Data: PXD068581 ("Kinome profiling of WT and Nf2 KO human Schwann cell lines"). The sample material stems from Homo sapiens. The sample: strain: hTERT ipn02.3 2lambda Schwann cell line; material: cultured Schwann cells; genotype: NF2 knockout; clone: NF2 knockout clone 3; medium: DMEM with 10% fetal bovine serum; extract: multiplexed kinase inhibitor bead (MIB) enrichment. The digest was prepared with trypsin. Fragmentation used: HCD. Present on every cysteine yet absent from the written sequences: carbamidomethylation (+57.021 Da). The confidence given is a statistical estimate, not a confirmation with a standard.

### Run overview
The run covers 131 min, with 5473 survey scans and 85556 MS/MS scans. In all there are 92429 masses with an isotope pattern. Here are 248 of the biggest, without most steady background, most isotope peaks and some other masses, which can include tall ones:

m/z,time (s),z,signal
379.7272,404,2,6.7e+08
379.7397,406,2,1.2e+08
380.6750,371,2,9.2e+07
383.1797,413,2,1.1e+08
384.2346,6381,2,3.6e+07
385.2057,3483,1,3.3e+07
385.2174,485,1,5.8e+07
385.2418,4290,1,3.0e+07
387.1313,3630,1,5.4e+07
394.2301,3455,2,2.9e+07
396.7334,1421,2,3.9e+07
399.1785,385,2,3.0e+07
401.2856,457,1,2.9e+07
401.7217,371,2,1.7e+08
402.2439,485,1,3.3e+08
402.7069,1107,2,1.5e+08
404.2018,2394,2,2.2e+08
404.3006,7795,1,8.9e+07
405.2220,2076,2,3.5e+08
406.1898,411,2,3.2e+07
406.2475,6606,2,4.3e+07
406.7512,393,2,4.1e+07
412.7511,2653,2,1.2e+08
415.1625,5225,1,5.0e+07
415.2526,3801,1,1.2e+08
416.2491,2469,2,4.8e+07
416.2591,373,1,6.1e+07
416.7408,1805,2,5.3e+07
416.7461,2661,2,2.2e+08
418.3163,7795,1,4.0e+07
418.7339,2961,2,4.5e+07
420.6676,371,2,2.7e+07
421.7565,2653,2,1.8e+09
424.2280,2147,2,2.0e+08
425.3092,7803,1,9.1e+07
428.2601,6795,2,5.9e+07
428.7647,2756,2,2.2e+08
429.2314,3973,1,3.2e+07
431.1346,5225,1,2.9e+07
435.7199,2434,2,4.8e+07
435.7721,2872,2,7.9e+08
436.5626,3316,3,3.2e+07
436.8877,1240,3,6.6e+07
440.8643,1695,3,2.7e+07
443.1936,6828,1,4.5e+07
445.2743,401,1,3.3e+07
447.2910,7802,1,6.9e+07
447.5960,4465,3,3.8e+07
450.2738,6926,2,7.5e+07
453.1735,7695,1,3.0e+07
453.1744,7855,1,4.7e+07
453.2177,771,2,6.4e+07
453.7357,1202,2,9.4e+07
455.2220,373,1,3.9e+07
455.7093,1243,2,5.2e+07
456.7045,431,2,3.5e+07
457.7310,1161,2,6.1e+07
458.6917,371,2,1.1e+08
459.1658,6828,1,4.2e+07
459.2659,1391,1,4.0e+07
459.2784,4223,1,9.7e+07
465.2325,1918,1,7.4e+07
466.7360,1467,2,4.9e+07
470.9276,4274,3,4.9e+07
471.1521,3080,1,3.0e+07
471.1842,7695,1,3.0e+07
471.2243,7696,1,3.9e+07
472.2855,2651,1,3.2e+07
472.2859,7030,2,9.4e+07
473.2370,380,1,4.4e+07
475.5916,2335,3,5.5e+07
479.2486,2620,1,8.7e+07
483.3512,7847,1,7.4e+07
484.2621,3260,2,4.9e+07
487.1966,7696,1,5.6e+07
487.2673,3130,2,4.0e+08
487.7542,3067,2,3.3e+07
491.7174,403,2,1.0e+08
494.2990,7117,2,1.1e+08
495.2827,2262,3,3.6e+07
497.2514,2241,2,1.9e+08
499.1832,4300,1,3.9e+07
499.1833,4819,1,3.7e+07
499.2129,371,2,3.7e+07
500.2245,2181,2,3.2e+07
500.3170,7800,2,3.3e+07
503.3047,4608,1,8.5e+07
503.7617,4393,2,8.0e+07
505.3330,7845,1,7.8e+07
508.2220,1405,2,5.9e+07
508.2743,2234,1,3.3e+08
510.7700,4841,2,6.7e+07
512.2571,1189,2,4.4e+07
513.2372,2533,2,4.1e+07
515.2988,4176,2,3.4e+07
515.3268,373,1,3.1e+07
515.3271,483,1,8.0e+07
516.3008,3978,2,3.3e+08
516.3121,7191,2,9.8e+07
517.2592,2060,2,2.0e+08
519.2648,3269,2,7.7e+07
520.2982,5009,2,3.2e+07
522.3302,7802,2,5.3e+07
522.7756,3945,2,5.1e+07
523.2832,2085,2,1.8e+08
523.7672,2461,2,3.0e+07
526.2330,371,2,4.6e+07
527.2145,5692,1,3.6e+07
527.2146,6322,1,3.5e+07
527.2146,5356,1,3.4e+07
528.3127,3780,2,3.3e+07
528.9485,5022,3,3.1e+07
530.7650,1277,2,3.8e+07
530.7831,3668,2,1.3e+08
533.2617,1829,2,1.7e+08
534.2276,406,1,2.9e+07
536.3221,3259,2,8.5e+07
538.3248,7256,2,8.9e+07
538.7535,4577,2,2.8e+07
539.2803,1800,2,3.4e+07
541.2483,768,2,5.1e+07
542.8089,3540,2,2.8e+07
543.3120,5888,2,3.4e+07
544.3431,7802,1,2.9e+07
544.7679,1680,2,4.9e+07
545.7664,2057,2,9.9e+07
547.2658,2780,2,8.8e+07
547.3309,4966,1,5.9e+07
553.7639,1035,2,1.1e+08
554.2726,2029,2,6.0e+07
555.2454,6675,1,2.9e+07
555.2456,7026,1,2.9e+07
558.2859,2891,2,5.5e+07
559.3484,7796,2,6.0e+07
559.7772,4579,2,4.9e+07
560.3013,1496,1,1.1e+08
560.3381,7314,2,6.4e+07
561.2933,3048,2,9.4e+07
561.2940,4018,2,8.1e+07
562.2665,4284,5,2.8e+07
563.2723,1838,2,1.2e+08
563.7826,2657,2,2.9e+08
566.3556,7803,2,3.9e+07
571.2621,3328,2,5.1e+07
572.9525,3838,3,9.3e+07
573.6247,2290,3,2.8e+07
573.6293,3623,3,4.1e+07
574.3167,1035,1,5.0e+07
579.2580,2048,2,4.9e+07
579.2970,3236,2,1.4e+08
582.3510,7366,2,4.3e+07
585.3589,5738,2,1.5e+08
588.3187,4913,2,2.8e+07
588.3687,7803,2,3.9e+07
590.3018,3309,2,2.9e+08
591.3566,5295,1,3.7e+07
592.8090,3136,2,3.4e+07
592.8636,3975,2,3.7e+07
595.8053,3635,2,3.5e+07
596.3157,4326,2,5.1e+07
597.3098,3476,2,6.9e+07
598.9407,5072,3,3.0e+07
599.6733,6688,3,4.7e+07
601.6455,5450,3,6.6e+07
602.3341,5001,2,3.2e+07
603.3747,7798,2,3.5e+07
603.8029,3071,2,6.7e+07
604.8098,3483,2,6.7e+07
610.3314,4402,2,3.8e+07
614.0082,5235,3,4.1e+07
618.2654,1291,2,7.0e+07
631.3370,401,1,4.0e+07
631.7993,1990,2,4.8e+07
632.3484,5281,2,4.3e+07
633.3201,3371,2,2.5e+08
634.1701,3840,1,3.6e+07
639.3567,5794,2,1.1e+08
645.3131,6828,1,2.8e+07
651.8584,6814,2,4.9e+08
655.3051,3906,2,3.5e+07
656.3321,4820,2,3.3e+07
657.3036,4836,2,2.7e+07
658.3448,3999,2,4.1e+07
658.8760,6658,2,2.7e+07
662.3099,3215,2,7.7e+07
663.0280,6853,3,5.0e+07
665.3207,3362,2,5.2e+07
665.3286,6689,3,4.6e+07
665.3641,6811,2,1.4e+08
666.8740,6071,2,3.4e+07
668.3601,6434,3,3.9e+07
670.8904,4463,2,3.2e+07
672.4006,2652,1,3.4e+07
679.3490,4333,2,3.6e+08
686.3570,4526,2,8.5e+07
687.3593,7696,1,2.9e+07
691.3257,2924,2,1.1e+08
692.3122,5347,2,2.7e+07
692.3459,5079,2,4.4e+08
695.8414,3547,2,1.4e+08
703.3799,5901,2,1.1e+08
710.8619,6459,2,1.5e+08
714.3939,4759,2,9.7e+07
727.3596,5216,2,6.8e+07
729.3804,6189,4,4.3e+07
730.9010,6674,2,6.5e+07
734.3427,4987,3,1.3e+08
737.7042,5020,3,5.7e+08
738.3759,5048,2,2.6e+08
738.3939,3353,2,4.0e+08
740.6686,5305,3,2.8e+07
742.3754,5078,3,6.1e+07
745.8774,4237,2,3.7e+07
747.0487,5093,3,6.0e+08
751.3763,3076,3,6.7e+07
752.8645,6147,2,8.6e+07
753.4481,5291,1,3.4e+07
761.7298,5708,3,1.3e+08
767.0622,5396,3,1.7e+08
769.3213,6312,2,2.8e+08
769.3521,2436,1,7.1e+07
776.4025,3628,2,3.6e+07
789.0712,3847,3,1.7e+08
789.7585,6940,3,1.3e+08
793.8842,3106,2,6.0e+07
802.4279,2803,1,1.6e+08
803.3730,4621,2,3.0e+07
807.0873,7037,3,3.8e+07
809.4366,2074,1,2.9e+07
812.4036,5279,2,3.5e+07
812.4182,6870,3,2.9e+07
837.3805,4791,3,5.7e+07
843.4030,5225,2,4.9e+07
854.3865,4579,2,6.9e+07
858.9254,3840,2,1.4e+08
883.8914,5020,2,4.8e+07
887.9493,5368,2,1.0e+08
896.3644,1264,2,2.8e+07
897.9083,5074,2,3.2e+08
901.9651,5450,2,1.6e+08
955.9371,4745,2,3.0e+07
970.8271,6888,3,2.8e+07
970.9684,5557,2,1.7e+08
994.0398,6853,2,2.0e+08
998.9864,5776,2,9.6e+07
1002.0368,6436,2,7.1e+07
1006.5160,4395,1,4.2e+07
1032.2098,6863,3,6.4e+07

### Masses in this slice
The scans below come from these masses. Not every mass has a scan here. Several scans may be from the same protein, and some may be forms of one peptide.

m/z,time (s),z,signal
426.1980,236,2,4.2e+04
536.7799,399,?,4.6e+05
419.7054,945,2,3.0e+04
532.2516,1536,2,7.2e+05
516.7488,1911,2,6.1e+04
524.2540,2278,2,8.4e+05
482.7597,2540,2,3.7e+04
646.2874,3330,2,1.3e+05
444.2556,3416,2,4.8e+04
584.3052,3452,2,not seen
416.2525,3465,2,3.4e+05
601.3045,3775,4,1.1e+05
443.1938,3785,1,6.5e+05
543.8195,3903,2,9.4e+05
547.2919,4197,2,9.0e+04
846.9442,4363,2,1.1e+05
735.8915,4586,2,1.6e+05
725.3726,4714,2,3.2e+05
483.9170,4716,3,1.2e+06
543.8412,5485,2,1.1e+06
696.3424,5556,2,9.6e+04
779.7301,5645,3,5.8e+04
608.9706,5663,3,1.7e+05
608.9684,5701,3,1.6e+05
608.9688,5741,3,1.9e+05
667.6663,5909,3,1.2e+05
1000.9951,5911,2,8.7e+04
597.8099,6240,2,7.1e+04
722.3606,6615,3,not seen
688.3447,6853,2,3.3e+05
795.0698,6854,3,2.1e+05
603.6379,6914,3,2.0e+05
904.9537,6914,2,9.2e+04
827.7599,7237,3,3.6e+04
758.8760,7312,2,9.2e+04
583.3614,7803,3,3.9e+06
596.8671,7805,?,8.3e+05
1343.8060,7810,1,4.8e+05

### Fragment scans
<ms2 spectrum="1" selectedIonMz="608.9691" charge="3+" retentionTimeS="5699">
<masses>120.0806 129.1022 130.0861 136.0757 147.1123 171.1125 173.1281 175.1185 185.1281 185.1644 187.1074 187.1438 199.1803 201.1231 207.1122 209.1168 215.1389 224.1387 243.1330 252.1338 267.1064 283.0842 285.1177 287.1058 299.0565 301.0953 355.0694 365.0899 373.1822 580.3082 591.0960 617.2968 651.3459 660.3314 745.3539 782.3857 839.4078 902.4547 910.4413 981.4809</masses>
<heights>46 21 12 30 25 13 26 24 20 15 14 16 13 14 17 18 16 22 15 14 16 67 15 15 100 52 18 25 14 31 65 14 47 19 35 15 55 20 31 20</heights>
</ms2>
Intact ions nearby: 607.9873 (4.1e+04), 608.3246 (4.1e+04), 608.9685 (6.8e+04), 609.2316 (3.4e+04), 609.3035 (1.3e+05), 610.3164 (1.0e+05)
Leading candidate: LVDM(ox)AAQVAAGMAYIER, probability 99%
Protein: Tyrosine-protein kinase Fyn (FYN, P06241)
Explained peaks: y7 (839.4078); y5 (651.3459); b7 (745.3539); y8 (910.4413); y4 (580.3082); immonium Y (136.0757); y1 (175.1185); y9 (981.4809); y6 (782.3857); a2 (185.1644); b6 (617.2968)

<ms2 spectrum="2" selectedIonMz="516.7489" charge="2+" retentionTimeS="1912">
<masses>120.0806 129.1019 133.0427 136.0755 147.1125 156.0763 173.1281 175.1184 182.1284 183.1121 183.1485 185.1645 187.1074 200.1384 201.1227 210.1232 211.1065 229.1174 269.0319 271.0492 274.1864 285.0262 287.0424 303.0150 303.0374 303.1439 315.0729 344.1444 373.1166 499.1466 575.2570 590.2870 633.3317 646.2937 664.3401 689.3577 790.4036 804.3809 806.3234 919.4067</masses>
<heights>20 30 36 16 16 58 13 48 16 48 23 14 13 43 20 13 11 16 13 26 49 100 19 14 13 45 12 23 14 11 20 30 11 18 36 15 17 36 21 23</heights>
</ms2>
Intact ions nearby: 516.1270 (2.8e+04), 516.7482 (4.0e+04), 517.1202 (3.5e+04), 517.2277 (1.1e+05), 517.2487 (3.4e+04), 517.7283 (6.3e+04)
Leading candidate: LDDVSNDVR, probability 99%
Protein: Dynein axonemal assembly factor 5 (DNAAF5, Q86Y56)
Explained peaks: y2 (274.1864); y1 (175.1184); y7 (804.3809); y5 (590.2870); y8 (919.4067); b3 (344.1444); a2 (201.1227); b2 (229.1174); y6 (689.3577); b2-H2O (211.1065)

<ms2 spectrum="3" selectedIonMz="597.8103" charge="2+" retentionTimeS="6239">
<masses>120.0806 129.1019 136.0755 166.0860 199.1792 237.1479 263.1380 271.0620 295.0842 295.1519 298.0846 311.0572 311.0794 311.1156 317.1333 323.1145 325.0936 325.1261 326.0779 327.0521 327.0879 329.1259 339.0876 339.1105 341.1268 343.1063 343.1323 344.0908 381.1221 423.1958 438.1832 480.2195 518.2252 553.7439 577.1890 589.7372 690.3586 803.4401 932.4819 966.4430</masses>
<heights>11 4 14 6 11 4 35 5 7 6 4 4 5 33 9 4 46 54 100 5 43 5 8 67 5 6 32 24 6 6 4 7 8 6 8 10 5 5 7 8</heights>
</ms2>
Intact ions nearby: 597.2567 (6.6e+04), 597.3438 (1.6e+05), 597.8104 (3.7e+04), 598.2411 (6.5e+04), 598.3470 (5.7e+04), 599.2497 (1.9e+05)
Leading candidate: DGIHGPLLEPF, probability 90%
Protein: Non-receptor tyrosine-protein kinase TYK2 (TYK2, P29597)
Explained peaks: y2 (263.1380); immonium F (120.0806); b5 (480.2195); b9 (932.4819); b4 (423.1958); y1 (166.0860); b7 (690.3586); b8 (803.4401)

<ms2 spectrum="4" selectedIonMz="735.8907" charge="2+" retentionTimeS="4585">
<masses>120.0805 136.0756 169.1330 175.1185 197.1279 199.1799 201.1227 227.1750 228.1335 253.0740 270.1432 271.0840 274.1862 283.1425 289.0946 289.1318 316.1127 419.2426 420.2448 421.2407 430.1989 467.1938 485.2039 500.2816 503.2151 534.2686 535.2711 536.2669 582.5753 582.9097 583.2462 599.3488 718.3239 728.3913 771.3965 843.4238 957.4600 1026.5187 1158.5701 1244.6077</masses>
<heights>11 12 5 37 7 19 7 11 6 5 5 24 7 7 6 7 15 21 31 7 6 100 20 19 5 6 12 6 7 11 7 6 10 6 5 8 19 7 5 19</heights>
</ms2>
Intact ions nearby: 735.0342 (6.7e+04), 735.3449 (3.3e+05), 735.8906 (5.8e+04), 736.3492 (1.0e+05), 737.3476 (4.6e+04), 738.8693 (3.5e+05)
Leading candidate: LLSSLNDEVPEVR, probability 99%
Protein: Dynein axonemal assembly factor 5 (DNAAF5, Q86Y56)
Explained peaks: y1 (175.1185); y4 (500.2816); a2 (199.1799); y11 (1244.6077); y8 (957.4600); b2 (227.1750); y7 (843.4238); y2 (274.1862); y6 (728.3913); y5 (599.3488)

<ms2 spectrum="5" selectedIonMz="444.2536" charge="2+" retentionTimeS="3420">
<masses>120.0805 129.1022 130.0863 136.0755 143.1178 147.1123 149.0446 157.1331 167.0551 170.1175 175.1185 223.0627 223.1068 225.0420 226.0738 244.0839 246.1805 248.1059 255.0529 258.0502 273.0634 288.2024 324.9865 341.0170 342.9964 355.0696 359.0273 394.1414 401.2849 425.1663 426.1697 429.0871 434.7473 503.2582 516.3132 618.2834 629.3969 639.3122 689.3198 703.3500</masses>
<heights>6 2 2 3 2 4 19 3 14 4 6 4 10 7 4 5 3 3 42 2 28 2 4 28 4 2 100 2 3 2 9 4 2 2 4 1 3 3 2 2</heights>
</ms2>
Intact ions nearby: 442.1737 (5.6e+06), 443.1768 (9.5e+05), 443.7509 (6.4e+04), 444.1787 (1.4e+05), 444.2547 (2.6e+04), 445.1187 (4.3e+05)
Leading candidate: QEIDILR as its M+1 isotope, probability 85%
Protein: Non-receptor tyrosine-protein kinase TYK2 (TYK2, P29597)
Explained peaks: y1 (175.1185); y4 (516.3132); y3 (401.2849); y5 (629.3969); p-H2O++ (434.7473); y2 (288.2024)

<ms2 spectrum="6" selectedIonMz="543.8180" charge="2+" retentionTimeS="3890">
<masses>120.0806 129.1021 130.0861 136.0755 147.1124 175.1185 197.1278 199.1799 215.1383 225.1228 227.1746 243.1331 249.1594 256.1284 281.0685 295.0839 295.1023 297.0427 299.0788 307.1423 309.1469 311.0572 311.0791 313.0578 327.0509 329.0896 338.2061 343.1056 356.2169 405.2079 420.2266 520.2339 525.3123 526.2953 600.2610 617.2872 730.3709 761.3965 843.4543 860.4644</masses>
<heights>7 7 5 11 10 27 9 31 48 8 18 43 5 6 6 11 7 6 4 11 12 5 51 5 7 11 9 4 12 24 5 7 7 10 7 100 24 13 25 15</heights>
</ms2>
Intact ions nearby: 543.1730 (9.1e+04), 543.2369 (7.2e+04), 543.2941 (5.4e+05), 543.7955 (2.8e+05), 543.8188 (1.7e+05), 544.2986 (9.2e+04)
Leading candidate: ILVGNGLICK, probability 99%
Protein: Tyrosine-protein kinase Fyn (FYN, P06241)
Explained peaks: a2 (199.1799); b2 (227.1746); y8 (860.4644); y7 (761.3965); y2 (307.1423); y1 (147.1124); y1-H2O (129.1021); y1-NH3 (130.0861); y3 (420.2266)

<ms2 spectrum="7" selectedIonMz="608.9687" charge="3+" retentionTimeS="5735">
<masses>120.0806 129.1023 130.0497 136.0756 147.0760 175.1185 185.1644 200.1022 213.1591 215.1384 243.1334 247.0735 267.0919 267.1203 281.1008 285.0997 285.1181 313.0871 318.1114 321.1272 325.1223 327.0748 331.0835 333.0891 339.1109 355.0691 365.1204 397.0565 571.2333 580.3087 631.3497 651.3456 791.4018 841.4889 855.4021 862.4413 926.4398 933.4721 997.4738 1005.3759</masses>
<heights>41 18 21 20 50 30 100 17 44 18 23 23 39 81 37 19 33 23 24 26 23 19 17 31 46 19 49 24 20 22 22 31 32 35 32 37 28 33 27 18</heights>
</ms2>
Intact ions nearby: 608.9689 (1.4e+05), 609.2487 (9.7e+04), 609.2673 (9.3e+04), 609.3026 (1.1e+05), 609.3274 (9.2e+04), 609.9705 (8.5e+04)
Same precursor as scan 1. A modification may sit on another residue here, which would move the fragments between the two sites. Shared peaks include that scan's y1, y4 and y5.
Leading candidate: LVDMAAQVAAGM(ox)AYIER, probability 90%
Protein: Tyrosine-protein kinase Fyn (FYN, P06241)
Explained peaks: a2 (185.1644); b2 (213.1591); y8-CH4SO (862.4413); y9-CH4SO (933.4721); y7 (855.4021); y7-CH4SO (791.4018); y5 (651.3456); y1 (175.1185); y8 (926.4398); y9 (997.4738); int(DMA) (318.1114); y4 (580.3087); immonium Y (136.0756); int(AAG) (200.1022)

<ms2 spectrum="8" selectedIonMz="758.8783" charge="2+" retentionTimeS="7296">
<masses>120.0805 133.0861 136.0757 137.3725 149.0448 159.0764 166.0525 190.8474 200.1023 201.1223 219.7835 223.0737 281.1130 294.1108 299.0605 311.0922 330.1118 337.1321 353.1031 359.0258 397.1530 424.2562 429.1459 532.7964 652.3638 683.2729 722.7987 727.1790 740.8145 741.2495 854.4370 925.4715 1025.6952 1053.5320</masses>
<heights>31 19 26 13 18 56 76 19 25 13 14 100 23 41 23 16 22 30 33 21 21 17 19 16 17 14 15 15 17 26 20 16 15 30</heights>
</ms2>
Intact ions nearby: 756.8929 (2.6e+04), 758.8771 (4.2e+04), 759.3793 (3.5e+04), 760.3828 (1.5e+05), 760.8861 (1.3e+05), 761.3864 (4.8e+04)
Leading candidate: LPNLVDMAAQVAAGM(ox), probability 98%
Protein: Tyrosine-protein kinase Fyn (FYN, P06241)
Explained peaks: y2 (223.0737); y1 (166.0525); y2-CH4SO (159.0764); y3 (294.1108); b10 (1053.5320); int(AAG) (200.1023); b8 (854.4370); b6 (652.3638); int(PNLV) (424.2562); b9 (925.4715)

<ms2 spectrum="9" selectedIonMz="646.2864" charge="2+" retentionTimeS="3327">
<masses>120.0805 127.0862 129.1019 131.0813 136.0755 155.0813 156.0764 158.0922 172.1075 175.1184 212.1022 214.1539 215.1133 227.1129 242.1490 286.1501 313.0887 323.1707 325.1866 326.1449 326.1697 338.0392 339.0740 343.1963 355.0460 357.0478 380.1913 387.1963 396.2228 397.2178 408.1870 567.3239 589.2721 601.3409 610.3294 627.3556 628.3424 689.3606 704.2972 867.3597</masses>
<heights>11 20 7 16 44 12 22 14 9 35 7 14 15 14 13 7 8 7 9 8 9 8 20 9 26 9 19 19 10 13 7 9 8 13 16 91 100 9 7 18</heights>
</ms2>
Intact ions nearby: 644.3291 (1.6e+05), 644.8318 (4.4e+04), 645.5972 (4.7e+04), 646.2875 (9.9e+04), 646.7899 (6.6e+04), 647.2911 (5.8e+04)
Leading candidate: GPNGVYDFSQAH, probability 99%
Protein: Melanoma-associated antigen D1 (MAGED1, Q9Y5V3)
Explained peaks: immonium Y (136.0755); y1 (156.0764); a2 (127.0862); y7 (867.3597); y2 (227.1129); b2 (155.0813); immonium F (120.0805); b4 (326.1449); y5 (589.2721); b5-NH3 (408.1870); y6 (704.2972)

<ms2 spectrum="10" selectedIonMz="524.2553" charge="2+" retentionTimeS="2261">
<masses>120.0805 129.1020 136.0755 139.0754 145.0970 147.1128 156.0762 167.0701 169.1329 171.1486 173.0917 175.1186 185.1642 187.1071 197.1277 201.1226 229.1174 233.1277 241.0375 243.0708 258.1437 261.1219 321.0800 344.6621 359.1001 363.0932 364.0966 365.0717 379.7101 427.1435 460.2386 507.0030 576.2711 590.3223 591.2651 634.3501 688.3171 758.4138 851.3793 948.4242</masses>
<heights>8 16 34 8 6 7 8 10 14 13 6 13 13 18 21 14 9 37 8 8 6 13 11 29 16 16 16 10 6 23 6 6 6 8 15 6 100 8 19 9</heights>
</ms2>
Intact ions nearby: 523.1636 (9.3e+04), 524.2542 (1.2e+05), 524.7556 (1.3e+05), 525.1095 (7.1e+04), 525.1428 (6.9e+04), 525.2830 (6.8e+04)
Leading candidate: VPYPGMNNR, probability 99%
Protein: Tyrosine-protein kinase Fyn (FYN, P06241)
Explained peaks: y6 (688.3171); int(PY-CO) (233.1277); immonium Y (136.0755); y6++ (344.6621); b2 (197.1277); y7 (851.3793); y5 (591.2651); a2 (169.1329); y1 (175.1186); int(PY) (261.1219); y8 (948.4242)

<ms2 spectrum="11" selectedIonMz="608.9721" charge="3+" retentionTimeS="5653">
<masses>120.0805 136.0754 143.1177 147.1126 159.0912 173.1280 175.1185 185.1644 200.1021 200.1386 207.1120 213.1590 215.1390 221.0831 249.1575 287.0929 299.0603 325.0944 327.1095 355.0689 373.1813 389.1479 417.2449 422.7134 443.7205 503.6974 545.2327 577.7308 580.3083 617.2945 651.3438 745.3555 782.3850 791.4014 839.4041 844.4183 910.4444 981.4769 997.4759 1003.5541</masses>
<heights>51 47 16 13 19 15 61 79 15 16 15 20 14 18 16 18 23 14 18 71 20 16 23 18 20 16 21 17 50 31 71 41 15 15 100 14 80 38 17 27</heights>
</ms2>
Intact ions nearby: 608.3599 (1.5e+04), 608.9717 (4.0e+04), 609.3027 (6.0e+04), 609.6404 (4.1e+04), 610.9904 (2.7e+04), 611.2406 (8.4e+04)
Same precursor as scan 1. Recurring here: scan 1's b7, y1, y4, y5, y6, y7, y8 and y9.
Leading candidate: LVDM(ox)AAQVAAGMAYIER, probability 99%
Protein: Tyrosine-protein kinase Fyn (FYN, P06241)
Explained peaks: y7 (839.4041); y8 (910.4444); a2 (185.1644); y5 (651.3438); y1 (175.1185); y4 (580.3083); immonium Y (136.0754); b7 (745.3555); y9 (981.4769); b6 (617.2945); y3 (417.2449); b2 (213.1590); y6 (782.3850); int(AQ) (200.1021); b8 (844.4183)

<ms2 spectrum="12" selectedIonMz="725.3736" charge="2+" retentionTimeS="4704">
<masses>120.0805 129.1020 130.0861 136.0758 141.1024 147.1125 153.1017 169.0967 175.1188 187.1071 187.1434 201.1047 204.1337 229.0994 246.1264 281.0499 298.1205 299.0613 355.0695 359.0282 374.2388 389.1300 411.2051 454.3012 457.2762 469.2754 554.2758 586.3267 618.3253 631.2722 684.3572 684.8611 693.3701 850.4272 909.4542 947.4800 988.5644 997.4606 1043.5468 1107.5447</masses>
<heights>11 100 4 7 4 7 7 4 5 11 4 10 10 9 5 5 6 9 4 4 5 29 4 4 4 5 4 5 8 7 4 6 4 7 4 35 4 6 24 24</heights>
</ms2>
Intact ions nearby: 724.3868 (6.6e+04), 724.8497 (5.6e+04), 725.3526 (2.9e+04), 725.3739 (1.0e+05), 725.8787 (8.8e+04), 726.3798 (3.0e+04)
Leading candidate: DVKPDNFLM(ox)GLGK, probability 90%
Protein: Casein kinase I isoform delta (CSNK1D, P48730) (or a close relative)
Explained peaks: y1-H2O (129.1020); y10-CH4SO (1043.5468); y10 (1107.5447); immonium F (120.0805); a2 (187.1071); y2 (204.1337); y11++ (618.3253); y1 (147.1125); y11-CH4SO++ (586.3267); y4 (374.2388); p-CH4SO++ (693.3701); y5-CH4SO (457.2762); y10++ (554.2758); y1-NH3 (130.0861)

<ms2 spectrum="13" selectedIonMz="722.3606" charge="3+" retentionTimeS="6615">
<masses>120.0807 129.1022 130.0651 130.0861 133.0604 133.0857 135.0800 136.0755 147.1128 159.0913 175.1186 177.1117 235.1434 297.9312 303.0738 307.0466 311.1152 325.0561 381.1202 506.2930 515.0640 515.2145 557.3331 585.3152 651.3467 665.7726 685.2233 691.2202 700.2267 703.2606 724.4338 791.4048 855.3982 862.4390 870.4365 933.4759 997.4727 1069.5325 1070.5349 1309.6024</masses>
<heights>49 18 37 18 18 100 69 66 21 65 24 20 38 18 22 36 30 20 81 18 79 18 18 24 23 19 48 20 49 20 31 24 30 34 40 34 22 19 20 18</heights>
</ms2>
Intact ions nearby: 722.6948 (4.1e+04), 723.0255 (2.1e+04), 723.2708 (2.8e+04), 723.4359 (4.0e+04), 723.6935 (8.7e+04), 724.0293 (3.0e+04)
Compared with scan 7, this peptide measures about 340.18 Da heavier. Recurring here: that scan's y1, y5, y7 and y9.
Leading candidate: LPNLVDM(ox)AAQVAAGM(ox)AYIER, probability 90%
Protein: Tyrosine-protein kinase Fyn (FYN, P06241)
Explained peaks: immonium Y (136.0755); b8 (870.4365); y8-CH4SO (862.4390); y9-CH4SO (933.4759); y7 (855.3982); y1 (175.1186); y7-CH4SO (791.4048); y5 (651.3467); y9 (997.4727); b10 iso1 (1070.5349); b10 (1069.5325)

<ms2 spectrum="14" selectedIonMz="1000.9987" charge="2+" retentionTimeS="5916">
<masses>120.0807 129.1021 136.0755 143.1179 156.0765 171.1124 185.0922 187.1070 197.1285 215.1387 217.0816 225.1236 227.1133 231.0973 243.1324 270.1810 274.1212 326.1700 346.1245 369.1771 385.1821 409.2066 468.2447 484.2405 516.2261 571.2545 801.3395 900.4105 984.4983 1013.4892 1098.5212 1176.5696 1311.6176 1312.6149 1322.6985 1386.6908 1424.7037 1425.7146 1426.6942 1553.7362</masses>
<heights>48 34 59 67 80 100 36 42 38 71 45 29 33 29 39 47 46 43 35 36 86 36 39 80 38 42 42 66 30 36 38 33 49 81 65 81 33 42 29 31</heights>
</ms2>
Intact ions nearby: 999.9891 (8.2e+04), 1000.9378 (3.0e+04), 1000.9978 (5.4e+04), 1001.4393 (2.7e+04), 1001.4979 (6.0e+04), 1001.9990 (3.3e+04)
Leading candidate: AVVSEEPIYIVTEYM(ox)NK, probability 99%
Protein: Tyrosine-protein kinase Fyn (FYN, P06241)
Explained peaks: b2 (171.1124); y11 (1386.6908); a2 (143.1179); y7 (900.4105); y11-CH4SO (1322.6985); immonium Y (136.0755); b3 (270.1810); y4 (571.2545); y6 (801.3395); b5-H2O (468.2447); y8 (1013.4892); int(SEE) (346.1245); y1-H2O (129.1021); y9 (1176.5696)

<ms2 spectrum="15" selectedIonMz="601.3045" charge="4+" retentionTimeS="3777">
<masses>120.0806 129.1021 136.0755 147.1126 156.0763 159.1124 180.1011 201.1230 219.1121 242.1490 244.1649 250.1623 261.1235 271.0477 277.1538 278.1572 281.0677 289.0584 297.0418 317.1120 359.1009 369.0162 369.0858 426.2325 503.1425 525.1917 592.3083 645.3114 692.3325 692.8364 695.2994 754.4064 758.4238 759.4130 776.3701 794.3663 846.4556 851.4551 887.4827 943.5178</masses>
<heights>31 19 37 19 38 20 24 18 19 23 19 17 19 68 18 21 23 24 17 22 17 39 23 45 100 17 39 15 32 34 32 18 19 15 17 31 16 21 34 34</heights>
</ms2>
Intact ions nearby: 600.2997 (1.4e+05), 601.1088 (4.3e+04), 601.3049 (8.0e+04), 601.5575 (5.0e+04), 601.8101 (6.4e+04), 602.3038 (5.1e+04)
Leading candidate: EEHEVAVLGAPHNPAPPTSTVIH, probability 90%
Protein: Interferon-induced transmembrane protein 3 (IFITM3, Q01628)
Explained peaks: y8++ (426.2325); y1 (156.0763); b13++ iso1 (692.8364); b13++ (692.3325); b6 (695.2994); b7 (794.3663); int(LGA) (242.1490); y8 (851.4551); y7 (754.4064); b15++ (776.3701); b4 (525.1917); b19+++ (645.3114)

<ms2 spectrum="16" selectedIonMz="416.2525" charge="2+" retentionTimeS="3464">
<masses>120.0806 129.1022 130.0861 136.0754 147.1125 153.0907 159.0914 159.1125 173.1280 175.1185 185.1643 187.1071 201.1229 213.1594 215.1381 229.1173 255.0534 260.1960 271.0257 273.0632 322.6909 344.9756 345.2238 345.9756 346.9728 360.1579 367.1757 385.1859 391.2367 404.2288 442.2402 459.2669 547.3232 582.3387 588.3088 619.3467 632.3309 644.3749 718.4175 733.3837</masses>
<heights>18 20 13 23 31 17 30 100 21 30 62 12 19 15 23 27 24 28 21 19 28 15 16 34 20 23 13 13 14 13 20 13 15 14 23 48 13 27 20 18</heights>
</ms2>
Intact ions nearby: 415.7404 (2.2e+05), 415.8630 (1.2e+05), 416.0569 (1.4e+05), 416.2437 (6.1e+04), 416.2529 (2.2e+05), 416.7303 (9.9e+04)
Leading candidate: IVVEMIK, probability 99%
Protein: Exportin-5 (XPO5, Q9HAV4)
Explained peaks: a2 (185.1643); y5 (619.3467); y1 (147.1125); y2 (260.1960); int(VEM) (360.1579); y1-H2O (129.1022); y6 (718.4175); b2 (213.1594); y3 (391.2367); y1-NH3 (130.0861)

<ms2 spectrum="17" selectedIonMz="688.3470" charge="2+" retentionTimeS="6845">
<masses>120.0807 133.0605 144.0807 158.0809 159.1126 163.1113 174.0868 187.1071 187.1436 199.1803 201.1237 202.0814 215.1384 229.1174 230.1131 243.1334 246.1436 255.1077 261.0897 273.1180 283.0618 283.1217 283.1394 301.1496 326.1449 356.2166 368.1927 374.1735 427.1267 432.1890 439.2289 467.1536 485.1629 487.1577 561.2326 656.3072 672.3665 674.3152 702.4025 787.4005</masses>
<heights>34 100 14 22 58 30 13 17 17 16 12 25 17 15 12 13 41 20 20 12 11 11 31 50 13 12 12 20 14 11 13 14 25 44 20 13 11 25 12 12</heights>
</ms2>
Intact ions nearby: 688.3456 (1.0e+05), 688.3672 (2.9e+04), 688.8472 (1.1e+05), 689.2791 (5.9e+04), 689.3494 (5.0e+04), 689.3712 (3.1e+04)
Leading candidate: NSVMELIANGTLN, probability 99%
Protein: Exportin-5 (XPO5, Q9HAV4)
Explained peaks: y1 (133.0605); int(SV-CO) (159.1126); b3 (301.1496); y2 (246.1436); b3-H2O (283.1394); b2 (202.0814); b6 (674.3152); int(MEL) (374.1735); int(NGT-H2O) (255.1077); int(ME) (261.0897); b5 (561.2326); int(SV) (187.1071); int(TL-CO) (187.1436); int(TL) (215.1384); y2-NH3 (229.1174); b6-H2O (656.3072); int(EL) (243.1334); a2 (174.0868); int(NGT) (273.1180); b7 (787.4005); int(ELI) (356.2166); b4 (432.1890)

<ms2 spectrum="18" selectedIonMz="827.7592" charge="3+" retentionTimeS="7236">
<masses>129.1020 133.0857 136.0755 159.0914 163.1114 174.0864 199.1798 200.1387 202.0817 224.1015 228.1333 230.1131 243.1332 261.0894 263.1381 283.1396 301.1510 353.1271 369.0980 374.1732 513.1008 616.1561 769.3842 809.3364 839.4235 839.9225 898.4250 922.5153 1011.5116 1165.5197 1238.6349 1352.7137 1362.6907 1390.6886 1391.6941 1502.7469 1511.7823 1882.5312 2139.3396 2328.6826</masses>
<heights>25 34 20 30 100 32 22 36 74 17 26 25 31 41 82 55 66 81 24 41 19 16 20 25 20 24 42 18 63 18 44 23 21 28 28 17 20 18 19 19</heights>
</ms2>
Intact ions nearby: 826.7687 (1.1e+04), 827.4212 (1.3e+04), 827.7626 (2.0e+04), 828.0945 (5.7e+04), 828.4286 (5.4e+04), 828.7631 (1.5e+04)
Against scan 17, the neutral mass is about 1105.58 Da heavier. Recurring here: scan 17's b2 and b3. Moved by the same mass: scan 17's y1 to 1238.6349 (y10 here).
Leading candidate: NSVMELIANGTLNILEEENHIK, probability 90%
Protein: Exportin-5 (XPO5, Q9HAV4)
Explained peaks: b2 (202.0817); b3 (301.1510); y8 (1011.5116); b3-H2O (283.1396); y10 (1238.6349); y7 (898.4250); int(MEL) (374.1732); a2 (174.0864); y1-H2O (129.1020); y15-NH3++ iso1 (839.9225); y15-NH3++ (839.4235); y6 (769.3842)

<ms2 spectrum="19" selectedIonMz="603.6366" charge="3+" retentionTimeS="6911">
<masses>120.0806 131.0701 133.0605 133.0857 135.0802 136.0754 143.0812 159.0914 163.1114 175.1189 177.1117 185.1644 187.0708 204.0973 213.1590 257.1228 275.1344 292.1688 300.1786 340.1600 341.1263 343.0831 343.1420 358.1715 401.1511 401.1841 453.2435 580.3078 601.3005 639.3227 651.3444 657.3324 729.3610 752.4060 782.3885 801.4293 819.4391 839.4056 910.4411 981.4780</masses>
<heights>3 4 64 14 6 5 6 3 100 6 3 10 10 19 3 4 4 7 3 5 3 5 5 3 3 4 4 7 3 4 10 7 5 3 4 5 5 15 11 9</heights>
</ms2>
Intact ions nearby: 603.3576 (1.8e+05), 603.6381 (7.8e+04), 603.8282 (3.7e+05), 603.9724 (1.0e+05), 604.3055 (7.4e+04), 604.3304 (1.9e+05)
Relative to scan 7, this peptide measures about 16.00 Da lighter. The peaks in common include that scan's b2, y1, y4 and y5. Shifted by that mass: scan 7's y7 to 839.4056, y8 to 910.4411, y9 to 981.4780.
Leading candidate: LVDMAAQVAAGMAYIER, probability 99%
Protein: Tyrosine-protein kinase Fyn (FYN, P06241)
Explained peaks: y7 (839.4056); y8 (910.4411); y5 (651.3444); a2 (185.1644); y9 (981.4780); y4 (580.3078); y1 (175.1189); immonium Y (136.0754); b7 (729.3610); y6 (782.3885); b6 (601.3005); b2 (213.1590)

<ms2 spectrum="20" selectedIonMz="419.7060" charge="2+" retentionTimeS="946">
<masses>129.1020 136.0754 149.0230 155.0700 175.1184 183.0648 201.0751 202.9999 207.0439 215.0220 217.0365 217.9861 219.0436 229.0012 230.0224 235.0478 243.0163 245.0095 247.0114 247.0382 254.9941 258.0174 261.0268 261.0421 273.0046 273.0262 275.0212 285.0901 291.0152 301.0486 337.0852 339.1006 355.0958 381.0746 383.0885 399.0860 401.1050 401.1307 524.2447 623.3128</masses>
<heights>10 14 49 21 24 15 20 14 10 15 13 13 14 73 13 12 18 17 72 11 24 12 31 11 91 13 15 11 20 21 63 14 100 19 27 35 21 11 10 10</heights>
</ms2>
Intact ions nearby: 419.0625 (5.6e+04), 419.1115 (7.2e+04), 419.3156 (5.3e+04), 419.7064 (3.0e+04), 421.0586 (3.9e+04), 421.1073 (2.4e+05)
Leading candidate: TNVYEGR, probability 90%
Protein: Non-receptor tyrosine-protein kinase TYK2 (TYK2, P29597)
Explained peaks: y1 (175.1184); immonium Y (136.0754); y4 (524.2447); y5 (623.3128)

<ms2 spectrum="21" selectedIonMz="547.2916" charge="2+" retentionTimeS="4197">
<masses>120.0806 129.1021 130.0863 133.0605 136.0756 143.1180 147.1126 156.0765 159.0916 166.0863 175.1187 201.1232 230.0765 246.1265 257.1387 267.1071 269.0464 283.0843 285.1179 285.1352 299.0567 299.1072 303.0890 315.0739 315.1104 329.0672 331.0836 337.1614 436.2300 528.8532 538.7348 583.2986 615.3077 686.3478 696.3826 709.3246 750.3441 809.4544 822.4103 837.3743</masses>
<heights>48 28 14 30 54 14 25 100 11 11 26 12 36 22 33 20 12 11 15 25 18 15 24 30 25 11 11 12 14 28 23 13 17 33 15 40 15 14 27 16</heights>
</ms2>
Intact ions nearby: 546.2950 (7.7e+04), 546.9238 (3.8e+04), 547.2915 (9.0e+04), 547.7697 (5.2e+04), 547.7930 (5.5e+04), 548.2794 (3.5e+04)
Leading candidate: HFGLQILEH, probability 99%
Protein: Exportin-5 (XPO5, Q9HAV4)
Explained peaks: y1 (156.0765); immonium F (120.0806); a2 (257.1387); b2 (285.1352); y2-H2O (267.1071); b6 (696.3826); y2 (285.1179); b5 (583.2986)

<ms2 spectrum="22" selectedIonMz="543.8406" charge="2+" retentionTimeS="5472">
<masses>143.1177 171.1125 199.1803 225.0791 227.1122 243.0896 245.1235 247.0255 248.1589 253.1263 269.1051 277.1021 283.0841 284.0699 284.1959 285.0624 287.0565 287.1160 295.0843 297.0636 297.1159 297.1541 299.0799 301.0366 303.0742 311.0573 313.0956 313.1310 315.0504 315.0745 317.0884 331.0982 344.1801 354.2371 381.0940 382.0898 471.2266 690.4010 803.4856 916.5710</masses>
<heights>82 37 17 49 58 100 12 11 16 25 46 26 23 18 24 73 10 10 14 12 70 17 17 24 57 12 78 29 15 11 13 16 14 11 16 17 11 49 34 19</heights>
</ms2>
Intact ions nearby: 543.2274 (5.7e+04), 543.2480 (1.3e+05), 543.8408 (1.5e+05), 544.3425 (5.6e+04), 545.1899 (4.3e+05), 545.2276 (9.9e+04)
Leading candidate: GILLTELVTK, probability 70%
Protein: Tyrosine-protein kinase Fyn (FYN, P06241), if the peptide is right
Explained peaks: a2 (143.1177); y6 (690.4010); b2 (171.1125); y7 (803.4856); b3 (284.1959); y8 (916.5710); y2 (248.1589); int(LTE) (344.1801)

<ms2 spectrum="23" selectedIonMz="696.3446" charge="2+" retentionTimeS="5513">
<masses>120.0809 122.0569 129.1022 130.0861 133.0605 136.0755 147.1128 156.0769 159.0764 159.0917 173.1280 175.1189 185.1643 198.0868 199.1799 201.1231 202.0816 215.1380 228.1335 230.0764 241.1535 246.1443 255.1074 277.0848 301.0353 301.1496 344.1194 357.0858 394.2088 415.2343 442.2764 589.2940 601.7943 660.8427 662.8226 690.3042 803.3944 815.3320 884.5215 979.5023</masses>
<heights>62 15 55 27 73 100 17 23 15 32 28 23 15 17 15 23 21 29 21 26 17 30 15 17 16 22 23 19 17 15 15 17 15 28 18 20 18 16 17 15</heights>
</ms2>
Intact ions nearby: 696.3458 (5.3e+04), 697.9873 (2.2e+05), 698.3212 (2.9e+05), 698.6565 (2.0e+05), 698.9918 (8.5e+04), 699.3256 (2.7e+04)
Relative to scan 17, this peptide measures about 16.00 Da heavier. The peaks in common include that scan's b2, b3, y1 and y2. Moved by the same mass: that scan's b6 to 690.3042, b7 to 803.3944.
Leading candidate: NSVM(ox)ELIANGTLN, probability 99%
Protein: Exportin-5 (XPO5, Q9HAV4)
Explained peaks: y1 (133.0605); y2 (246.1443); b3 (301.1496); y2-H2O (228.1335); b2 (202.0816); b6 (690.3042); b7 (803.3944); y6 (589.2940)

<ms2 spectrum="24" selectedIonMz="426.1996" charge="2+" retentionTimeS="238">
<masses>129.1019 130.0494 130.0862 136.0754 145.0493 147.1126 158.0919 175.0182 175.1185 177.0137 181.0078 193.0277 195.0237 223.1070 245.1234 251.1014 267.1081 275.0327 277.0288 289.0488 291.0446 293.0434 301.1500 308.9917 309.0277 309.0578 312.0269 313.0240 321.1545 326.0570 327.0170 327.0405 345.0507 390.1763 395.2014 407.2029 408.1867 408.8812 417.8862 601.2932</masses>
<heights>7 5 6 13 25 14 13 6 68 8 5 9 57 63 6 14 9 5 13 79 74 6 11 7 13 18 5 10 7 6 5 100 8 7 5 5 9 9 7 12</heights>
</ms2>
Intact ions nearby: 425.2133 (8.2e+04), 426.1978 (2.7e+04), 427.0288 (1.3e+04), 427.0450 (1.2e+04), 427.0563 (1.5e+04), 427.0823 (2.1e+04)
Leading candidate: SYHETSK, probability 65%
Protein: Melanoma-associated antigen D1 (MAGED1, Q9Y5V3) (or a close relative), if the peptide is right
Explained peaks: a2 (223.1070); b2 (251.1014); y1 (147.1126); immonium Y (136.0754); y5 (601.2932); y5++ (301.1500); y1-H2O (129.1019); y1-NH3 (130.0862)

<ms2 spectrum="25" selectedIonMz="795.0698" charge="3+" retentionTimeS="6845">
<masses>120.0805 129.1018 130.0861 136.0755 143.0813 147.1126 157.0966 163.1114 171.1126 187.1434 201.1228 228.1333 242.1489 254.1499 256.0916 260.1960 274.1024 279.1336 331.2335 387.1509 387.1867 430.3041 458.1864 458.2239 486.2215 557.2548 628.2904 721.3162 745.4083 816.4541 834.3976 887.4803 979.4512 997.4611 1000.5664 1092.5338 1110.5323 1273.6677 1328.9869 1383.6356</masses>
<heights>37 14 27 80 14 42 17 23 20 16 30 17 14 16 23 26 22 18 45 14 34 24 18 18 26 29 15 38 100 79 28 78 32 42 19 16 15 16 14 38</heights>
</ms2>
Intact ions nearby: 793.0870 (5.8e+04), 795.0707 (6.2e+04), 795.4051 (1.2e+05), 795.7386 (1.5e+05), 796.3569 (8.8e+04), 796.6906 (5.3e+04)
Leading candidate: IGSGSFGDIYLGTDIAAGEEVAIK, probability 99%
Protein: Casein kinase I isoform delta (CSNK1D, P48730)
Explained peaks: y7 (745.4083); immonium Y (136.0755); y8 (816.4541); y9 (887.4803); y3 (331.2335); b10 (997.4611); y1 (147.1126); b8 (721.3162); b14 (1383.6356); immonium F (120.0805); int(LGTD) (387.1867); b10-H2O (979.4512); b9 (834.3976); y1-NH3 (130.0861); y2 (260.1960); y4 (430.3041); int(GTD-H2O) (256.0916); int(GTD) (274.1024); b2 (171.1126); y10 (1000.5664); b11-H2O (1092.5338); y13 (1273.6677); b11 (1110.5323); int(AA) (143.0813); int(AGEE) (387.1509); y1-H2O (129.1018)

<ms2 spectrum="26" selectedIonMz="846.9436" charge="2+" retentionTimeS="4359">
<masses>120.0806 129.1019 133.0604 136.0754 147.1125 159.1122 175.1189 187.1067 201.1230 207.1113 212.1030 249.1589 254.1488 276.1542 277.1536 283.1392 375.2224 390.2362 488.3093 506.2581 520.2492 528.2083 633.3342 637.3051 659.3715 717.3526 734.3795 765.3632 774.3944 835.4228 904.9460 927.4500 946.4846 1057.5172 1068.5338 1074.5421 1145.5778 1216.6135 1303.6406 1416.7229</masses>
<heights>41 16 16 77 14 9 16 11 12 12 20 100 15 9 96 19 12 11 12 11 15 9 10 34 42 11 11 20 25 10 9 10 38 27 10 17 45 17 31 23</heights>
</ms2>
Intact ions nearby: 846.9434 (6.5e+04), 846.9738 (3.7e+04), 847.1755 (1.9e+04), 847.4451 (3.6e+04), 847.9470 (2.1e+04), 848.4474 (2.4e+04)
Leading candidate: YILSAAQTADGGGLVEK, probability 99%
Protein: Exportin-5 (XPO5, Q9HAV4)
Explained peaks: a2 (249.1589); b2 (277.1536); immonium Y (136.0754); y12 (1145.5778); y7 (659.3715); y10 (946.4846); y14 (1303.6406); y11-NH3 (1057.5172); y8 (774.3944); y15 (1416.7229); y11 (1074.5421); y13 (1216.6135); y1-H2O (129.1019); y1 (147.1125); int(LS) (201.1230); y4 (488.3093); y3 (375.2224); b3 (390.2362); y2 (276.1542)

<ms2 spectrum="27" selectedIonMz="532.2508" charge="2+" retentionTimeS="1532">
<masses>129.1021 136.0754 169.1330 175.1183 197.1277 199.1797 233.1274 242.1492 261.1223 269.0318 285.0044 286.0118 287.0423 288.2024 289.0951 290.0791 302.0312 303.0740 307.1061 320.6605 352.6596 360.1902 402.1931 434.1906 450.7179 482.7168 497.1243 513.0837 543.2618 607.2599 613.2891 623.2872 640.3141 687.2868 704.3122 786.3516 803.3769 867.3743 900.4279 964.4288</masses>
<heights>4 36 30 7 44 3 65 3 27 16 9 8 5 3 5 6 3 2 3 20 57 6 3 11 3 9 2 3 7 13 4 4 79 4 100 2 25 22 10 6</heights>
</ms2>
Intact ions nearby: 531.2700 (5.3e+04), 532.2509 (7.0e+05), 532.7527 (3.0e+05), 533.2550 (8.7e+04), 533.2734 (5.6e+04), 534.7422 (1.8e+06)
Relative to scan 10, the neutral mass is about 15.99 Da heavier. Recurring here: that scan's b2 and y1. Moved by the same mass, divided by the ion's charge: scan 10's y5 to 607.2599, y6 to 704.3122, y6++ to 352.6596, y7 to 867.3743, y8 to 964.4288.
Leading candidate: VPYPGM(ox)NNR, probability 99%
Protein: Tyrosine-protein kinase Fyn (FYN, P06241)
Explained peaks: y6 (704.3122); y6-CH4SO (640.3141); int(PY-CO) (233.1274); y6++ (352.6596); b2 (197.1277); immonium Y (136.0754); a2 (169.1330); int(PY) (261.1223); y7-CH4SO (803.3769); y7 (867.3743); y6-CH4SO++ (320.6605); y5 (607.2599); y7++ (434.1906); y8-CH4SO (900.4279); y8++ (482.7168); y5-CH4SO (543.2618); y1 (175.1183); b3 (360.1902); y8 (964.4288); y6-NH3 (687.2868); y7-CH4SO++ (402.1931); y8-CH4SO++ (450.7179)

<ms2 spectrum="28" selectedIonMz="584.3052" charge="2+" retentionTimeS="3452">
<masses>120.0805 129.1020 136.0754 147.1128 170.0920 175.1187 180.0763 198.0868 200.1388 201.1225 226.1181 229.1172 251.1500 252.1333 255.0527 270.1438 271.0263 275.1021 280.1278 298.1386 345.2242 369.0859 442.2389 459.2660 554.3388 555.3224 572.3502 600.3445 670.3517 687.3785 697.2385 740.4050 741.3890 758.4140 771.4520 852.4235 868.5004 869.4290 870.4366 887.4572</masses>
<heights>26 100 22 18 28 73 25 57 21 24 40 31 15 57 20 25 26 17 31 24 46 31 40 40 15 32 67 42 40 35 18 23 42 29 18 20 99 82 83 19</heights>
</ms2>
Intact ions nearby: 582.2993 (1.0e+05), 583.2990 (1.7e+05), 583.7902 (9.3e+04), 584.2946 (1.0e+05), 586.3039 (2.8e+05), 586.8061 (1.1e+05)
Leading candidate: unidentified

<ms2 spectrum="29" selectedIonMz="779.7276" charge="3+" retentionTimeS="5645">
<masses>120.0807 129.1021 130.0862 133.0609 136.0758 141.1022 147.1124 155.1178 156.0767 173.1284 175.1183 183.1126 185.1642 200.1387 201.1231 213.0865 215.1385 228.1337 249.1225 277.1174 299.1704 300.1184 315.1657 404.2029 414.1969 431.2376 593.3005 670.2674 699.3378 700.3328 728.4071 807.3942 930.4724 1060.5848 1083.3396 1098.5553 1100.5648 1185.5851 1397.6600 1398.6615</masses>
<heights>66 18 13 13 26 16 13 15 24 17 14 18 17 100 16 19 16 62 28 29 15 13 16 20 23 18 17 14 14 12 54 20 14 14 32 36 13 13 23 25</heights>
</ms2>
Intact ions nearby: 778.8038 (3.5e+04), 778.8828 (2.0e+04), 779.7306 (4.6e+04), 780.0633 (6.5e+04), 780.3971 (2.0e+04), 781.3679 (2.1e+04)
Leading candidate: NLADVLTVNPDSPASDPTVFHK, probability 90%
Protein: Non-receptor tyrosine-protein kinase TYK2 (TYK2, P29597)
Explained peaks: a2 (200.1387); immonium F (120.0807); b2 (228.1337); y6 (728.4071); y10 (1098.5553); y13 iso1 (1398.6615); b4 (414.1969); y13 (1397.6600); int(PD) (213.0865); int(TV-H2O) (183.1126); y3 (431.2376); y1-H2O (129.1021); y11++ (593.3005); int(TV-CO) (173.1284); int(TV) (201.1231); int(TVN) (315.1657); int(LT) (215.1385); b3 (299.1704); y8 (930.4724); y13++ (699.3378); y1-NH3 (130.0862); y1 (147.1124); int(PDS) (300.1184); y11 (1185.5851)

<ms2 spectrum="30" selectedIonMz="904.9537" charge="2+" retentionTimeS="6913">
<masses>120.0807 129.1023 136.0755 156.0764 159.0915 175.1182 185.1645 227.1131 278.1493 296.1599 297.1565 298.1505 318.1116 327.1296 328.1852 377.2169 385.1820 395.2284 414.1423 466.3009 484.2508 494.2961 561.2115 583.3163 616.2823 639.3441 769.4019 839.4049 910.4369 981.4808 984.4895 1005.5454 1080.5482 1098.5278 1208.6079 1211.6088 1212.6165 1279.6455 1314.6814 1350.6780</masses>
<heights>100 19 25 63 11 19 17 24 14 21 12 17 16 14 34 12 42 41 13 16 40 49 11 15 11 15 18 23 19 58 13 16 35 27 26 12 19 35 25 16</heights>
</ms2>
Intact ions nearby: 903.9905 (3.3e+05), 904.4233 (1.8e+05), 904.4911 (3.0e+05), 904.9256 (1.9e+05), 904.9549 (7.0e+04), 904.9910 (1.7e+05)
Same neutral mass as scan 19, at another charge and at about the same time. Shared peaks include that scan's y1, y7, y8 and y9.
Leading candidate: LVDMAAQVAAGMAYIER, probability 99%
Protein: Tyrosine-protein kinase Fyn (FYN, P06241)
Explained peaks: y9 (981.4808); y12 (1279.6455); y10 (1080.5482); b3 (328.1852); y11 (1208.6079); immonium Y (136.0755); y7 (839.4049); y1 (175.1182); y8 (910.4369); a2 (185.1645); int(DMA) (318.1116); y13 (1350.6780)

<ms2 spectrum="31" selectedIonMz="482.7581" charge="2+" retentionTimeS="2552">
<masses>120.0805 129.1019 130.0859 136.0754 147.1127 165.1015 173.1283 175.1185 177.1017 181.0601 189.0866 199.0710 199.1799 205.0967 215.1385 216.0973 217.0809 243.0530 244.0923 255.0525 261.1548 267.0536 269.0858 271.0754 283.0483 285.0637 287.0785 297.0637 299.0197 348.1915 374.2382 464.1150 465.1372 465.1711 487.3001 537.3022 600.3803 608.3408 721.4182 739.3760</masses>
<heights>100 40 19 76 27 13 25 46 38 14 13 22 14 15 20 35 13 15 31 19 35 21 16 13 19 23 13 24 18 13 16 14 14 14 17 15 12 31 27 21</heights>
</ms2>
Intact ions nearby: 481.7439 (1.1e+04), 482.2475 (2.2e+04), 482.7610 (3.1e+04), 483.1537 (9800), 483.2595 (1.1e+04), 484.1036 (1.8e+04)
Leading candidate: NEIAYLNK, probability 99%
Protein: Dual specificity protein kinase TTK (TTK, P33981)
Explained peaks: immonium Y (136.0754); y1-H2O (129.1019); y2 (261.1548); a2 (216.0973); y5 (608.3408); b2 (244.0923); y1 (147.1127); y6 (721.4182); y1-NH3 (130.0859); y3 (374.2382); y4 (537.3022); int(IAY) (348.1915)

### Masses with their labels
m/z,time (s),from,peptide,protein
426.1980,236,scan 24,SYHETSK (uncertain),"MAGED1 (or a close relative), if the peptide is right"
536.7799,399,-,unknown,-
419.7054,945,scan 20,TNVYEGR,TYK2
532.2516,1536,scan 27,VPYPGM(ox)NNR,FYN
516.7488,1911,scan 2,LDDVSNDVR,DNAAF5
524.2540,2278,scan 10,VPYPGMNNR,FYN
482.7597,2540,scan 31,NEIAYLNK,TTK
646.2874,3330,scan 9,GPNGVYDFSQAH,MAGED1
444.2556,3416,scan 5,QEIDILR as its M+1 isotope,TYK2
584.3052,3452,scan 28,unknown,-
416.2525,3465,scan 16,IVVEMIK,XPO5
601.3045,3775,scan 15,EEHEVAVLGAPHNPAPPTSTVIH,IFITM3
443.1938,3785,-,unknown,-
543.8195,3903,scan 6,ILVGNGLICK,FYN
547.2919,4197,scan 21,HFGLQILEH,XPO5
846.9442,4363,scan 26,YILSAAQTADGGGLVEK,XPO5
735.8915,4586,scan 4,LLSSLNDEVPEVR,DNAAF5
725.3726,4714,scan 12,DVKPDNFLM(ox)GLGK,CSNK1D (or a close relative)
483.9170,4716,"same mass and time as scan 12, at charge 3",DVKPDNFLM(ox)GLGK,CSNK1D (or a close relative)
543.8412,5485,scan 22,GILLTELVTK (uncertain),"FYN, if the peptide is right"
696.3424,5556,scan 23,NSVM(ox)ELIANGTLN,XPO5
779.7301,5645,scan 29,NLADVLTVNPDSPASDPTVFHK,TYK2
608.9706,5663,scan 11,LVDM(ox)AAQVAAGMAYIER,FYN
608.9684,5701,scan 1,LVDM(ox)AAQVAAGMAYIER,FYN
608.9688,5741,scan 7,LVDMAAQVAAGM(ox)AYIER,FYN
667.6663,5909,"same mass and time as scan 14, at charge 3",AVVSEEPIYIVTEYM(ox)NK,FYN
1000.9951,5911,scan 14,AVVSEEPIYIVTEYM(ox)NK,FYN
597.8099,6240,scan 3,DGIHGPLLEPF,TYK2
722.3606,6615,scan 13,LPNLVDM(ox)AAQVAAGM(ox)AYIER,FYN
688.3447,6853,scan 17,NSVMELIANGTLN,XPO5
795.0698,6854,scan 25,IGSGSFGDIYLGTDIAAGEEVAIK,CSNK1D
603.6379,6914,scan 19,LVDMAAQVAAGMAYIER,FYN
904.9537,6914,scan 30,LVDMAAQVAAGMAYIER,FYN
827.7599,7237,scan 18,NSVMELIANGTLNILEEENHIK,XPO5
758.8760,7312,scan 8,LPNLVDMAAQVAAGM(ox),FYN
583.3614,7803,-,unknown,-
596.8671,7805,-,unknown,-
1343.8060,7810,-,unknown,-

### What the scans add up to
- Scans 1, 6, 7, 8, 10, 11, 13, 14, 19, 27 and 30: 6 peptides of Tyrosine-protein kinase Fyn (FYN, P06241). These scans cover residues 331-347, 364-383, 396-405 and 465-473 of its 537 residues. Scan 22 may belong here too.
- Scans 2 and 4: 2 peptides of Dynein axonemal assembly factor 5 (DNAAF5, Q86Y56). These scans cover residues 290-302 and 752-760 of its 855 residues.
- Scans 3, 5, 20 and 29: 4 peptides of Non-receptor tyrosine-protein kinase TYK2 (TYK2, P29597). These scans cover residues 449-459, 601-607, 873-894 and 946-952 of its 1187 residues.
- Scans 12 and 25: 2 peptides of Casein kinase I isoform delta (CSNK1D, P48730). These scans cover residues 15-38 and 128-140 of its 415 residues. 1 of the peptides could also come from a close relative.
- Scans 16, 17, 18, 21, 23 and 26: 5 peptides of Exportin-5 (XPO5, Q9HAV4). These scans cover residues 65-73, 92-113, 119-125 and 298-314 of its 1204 residues.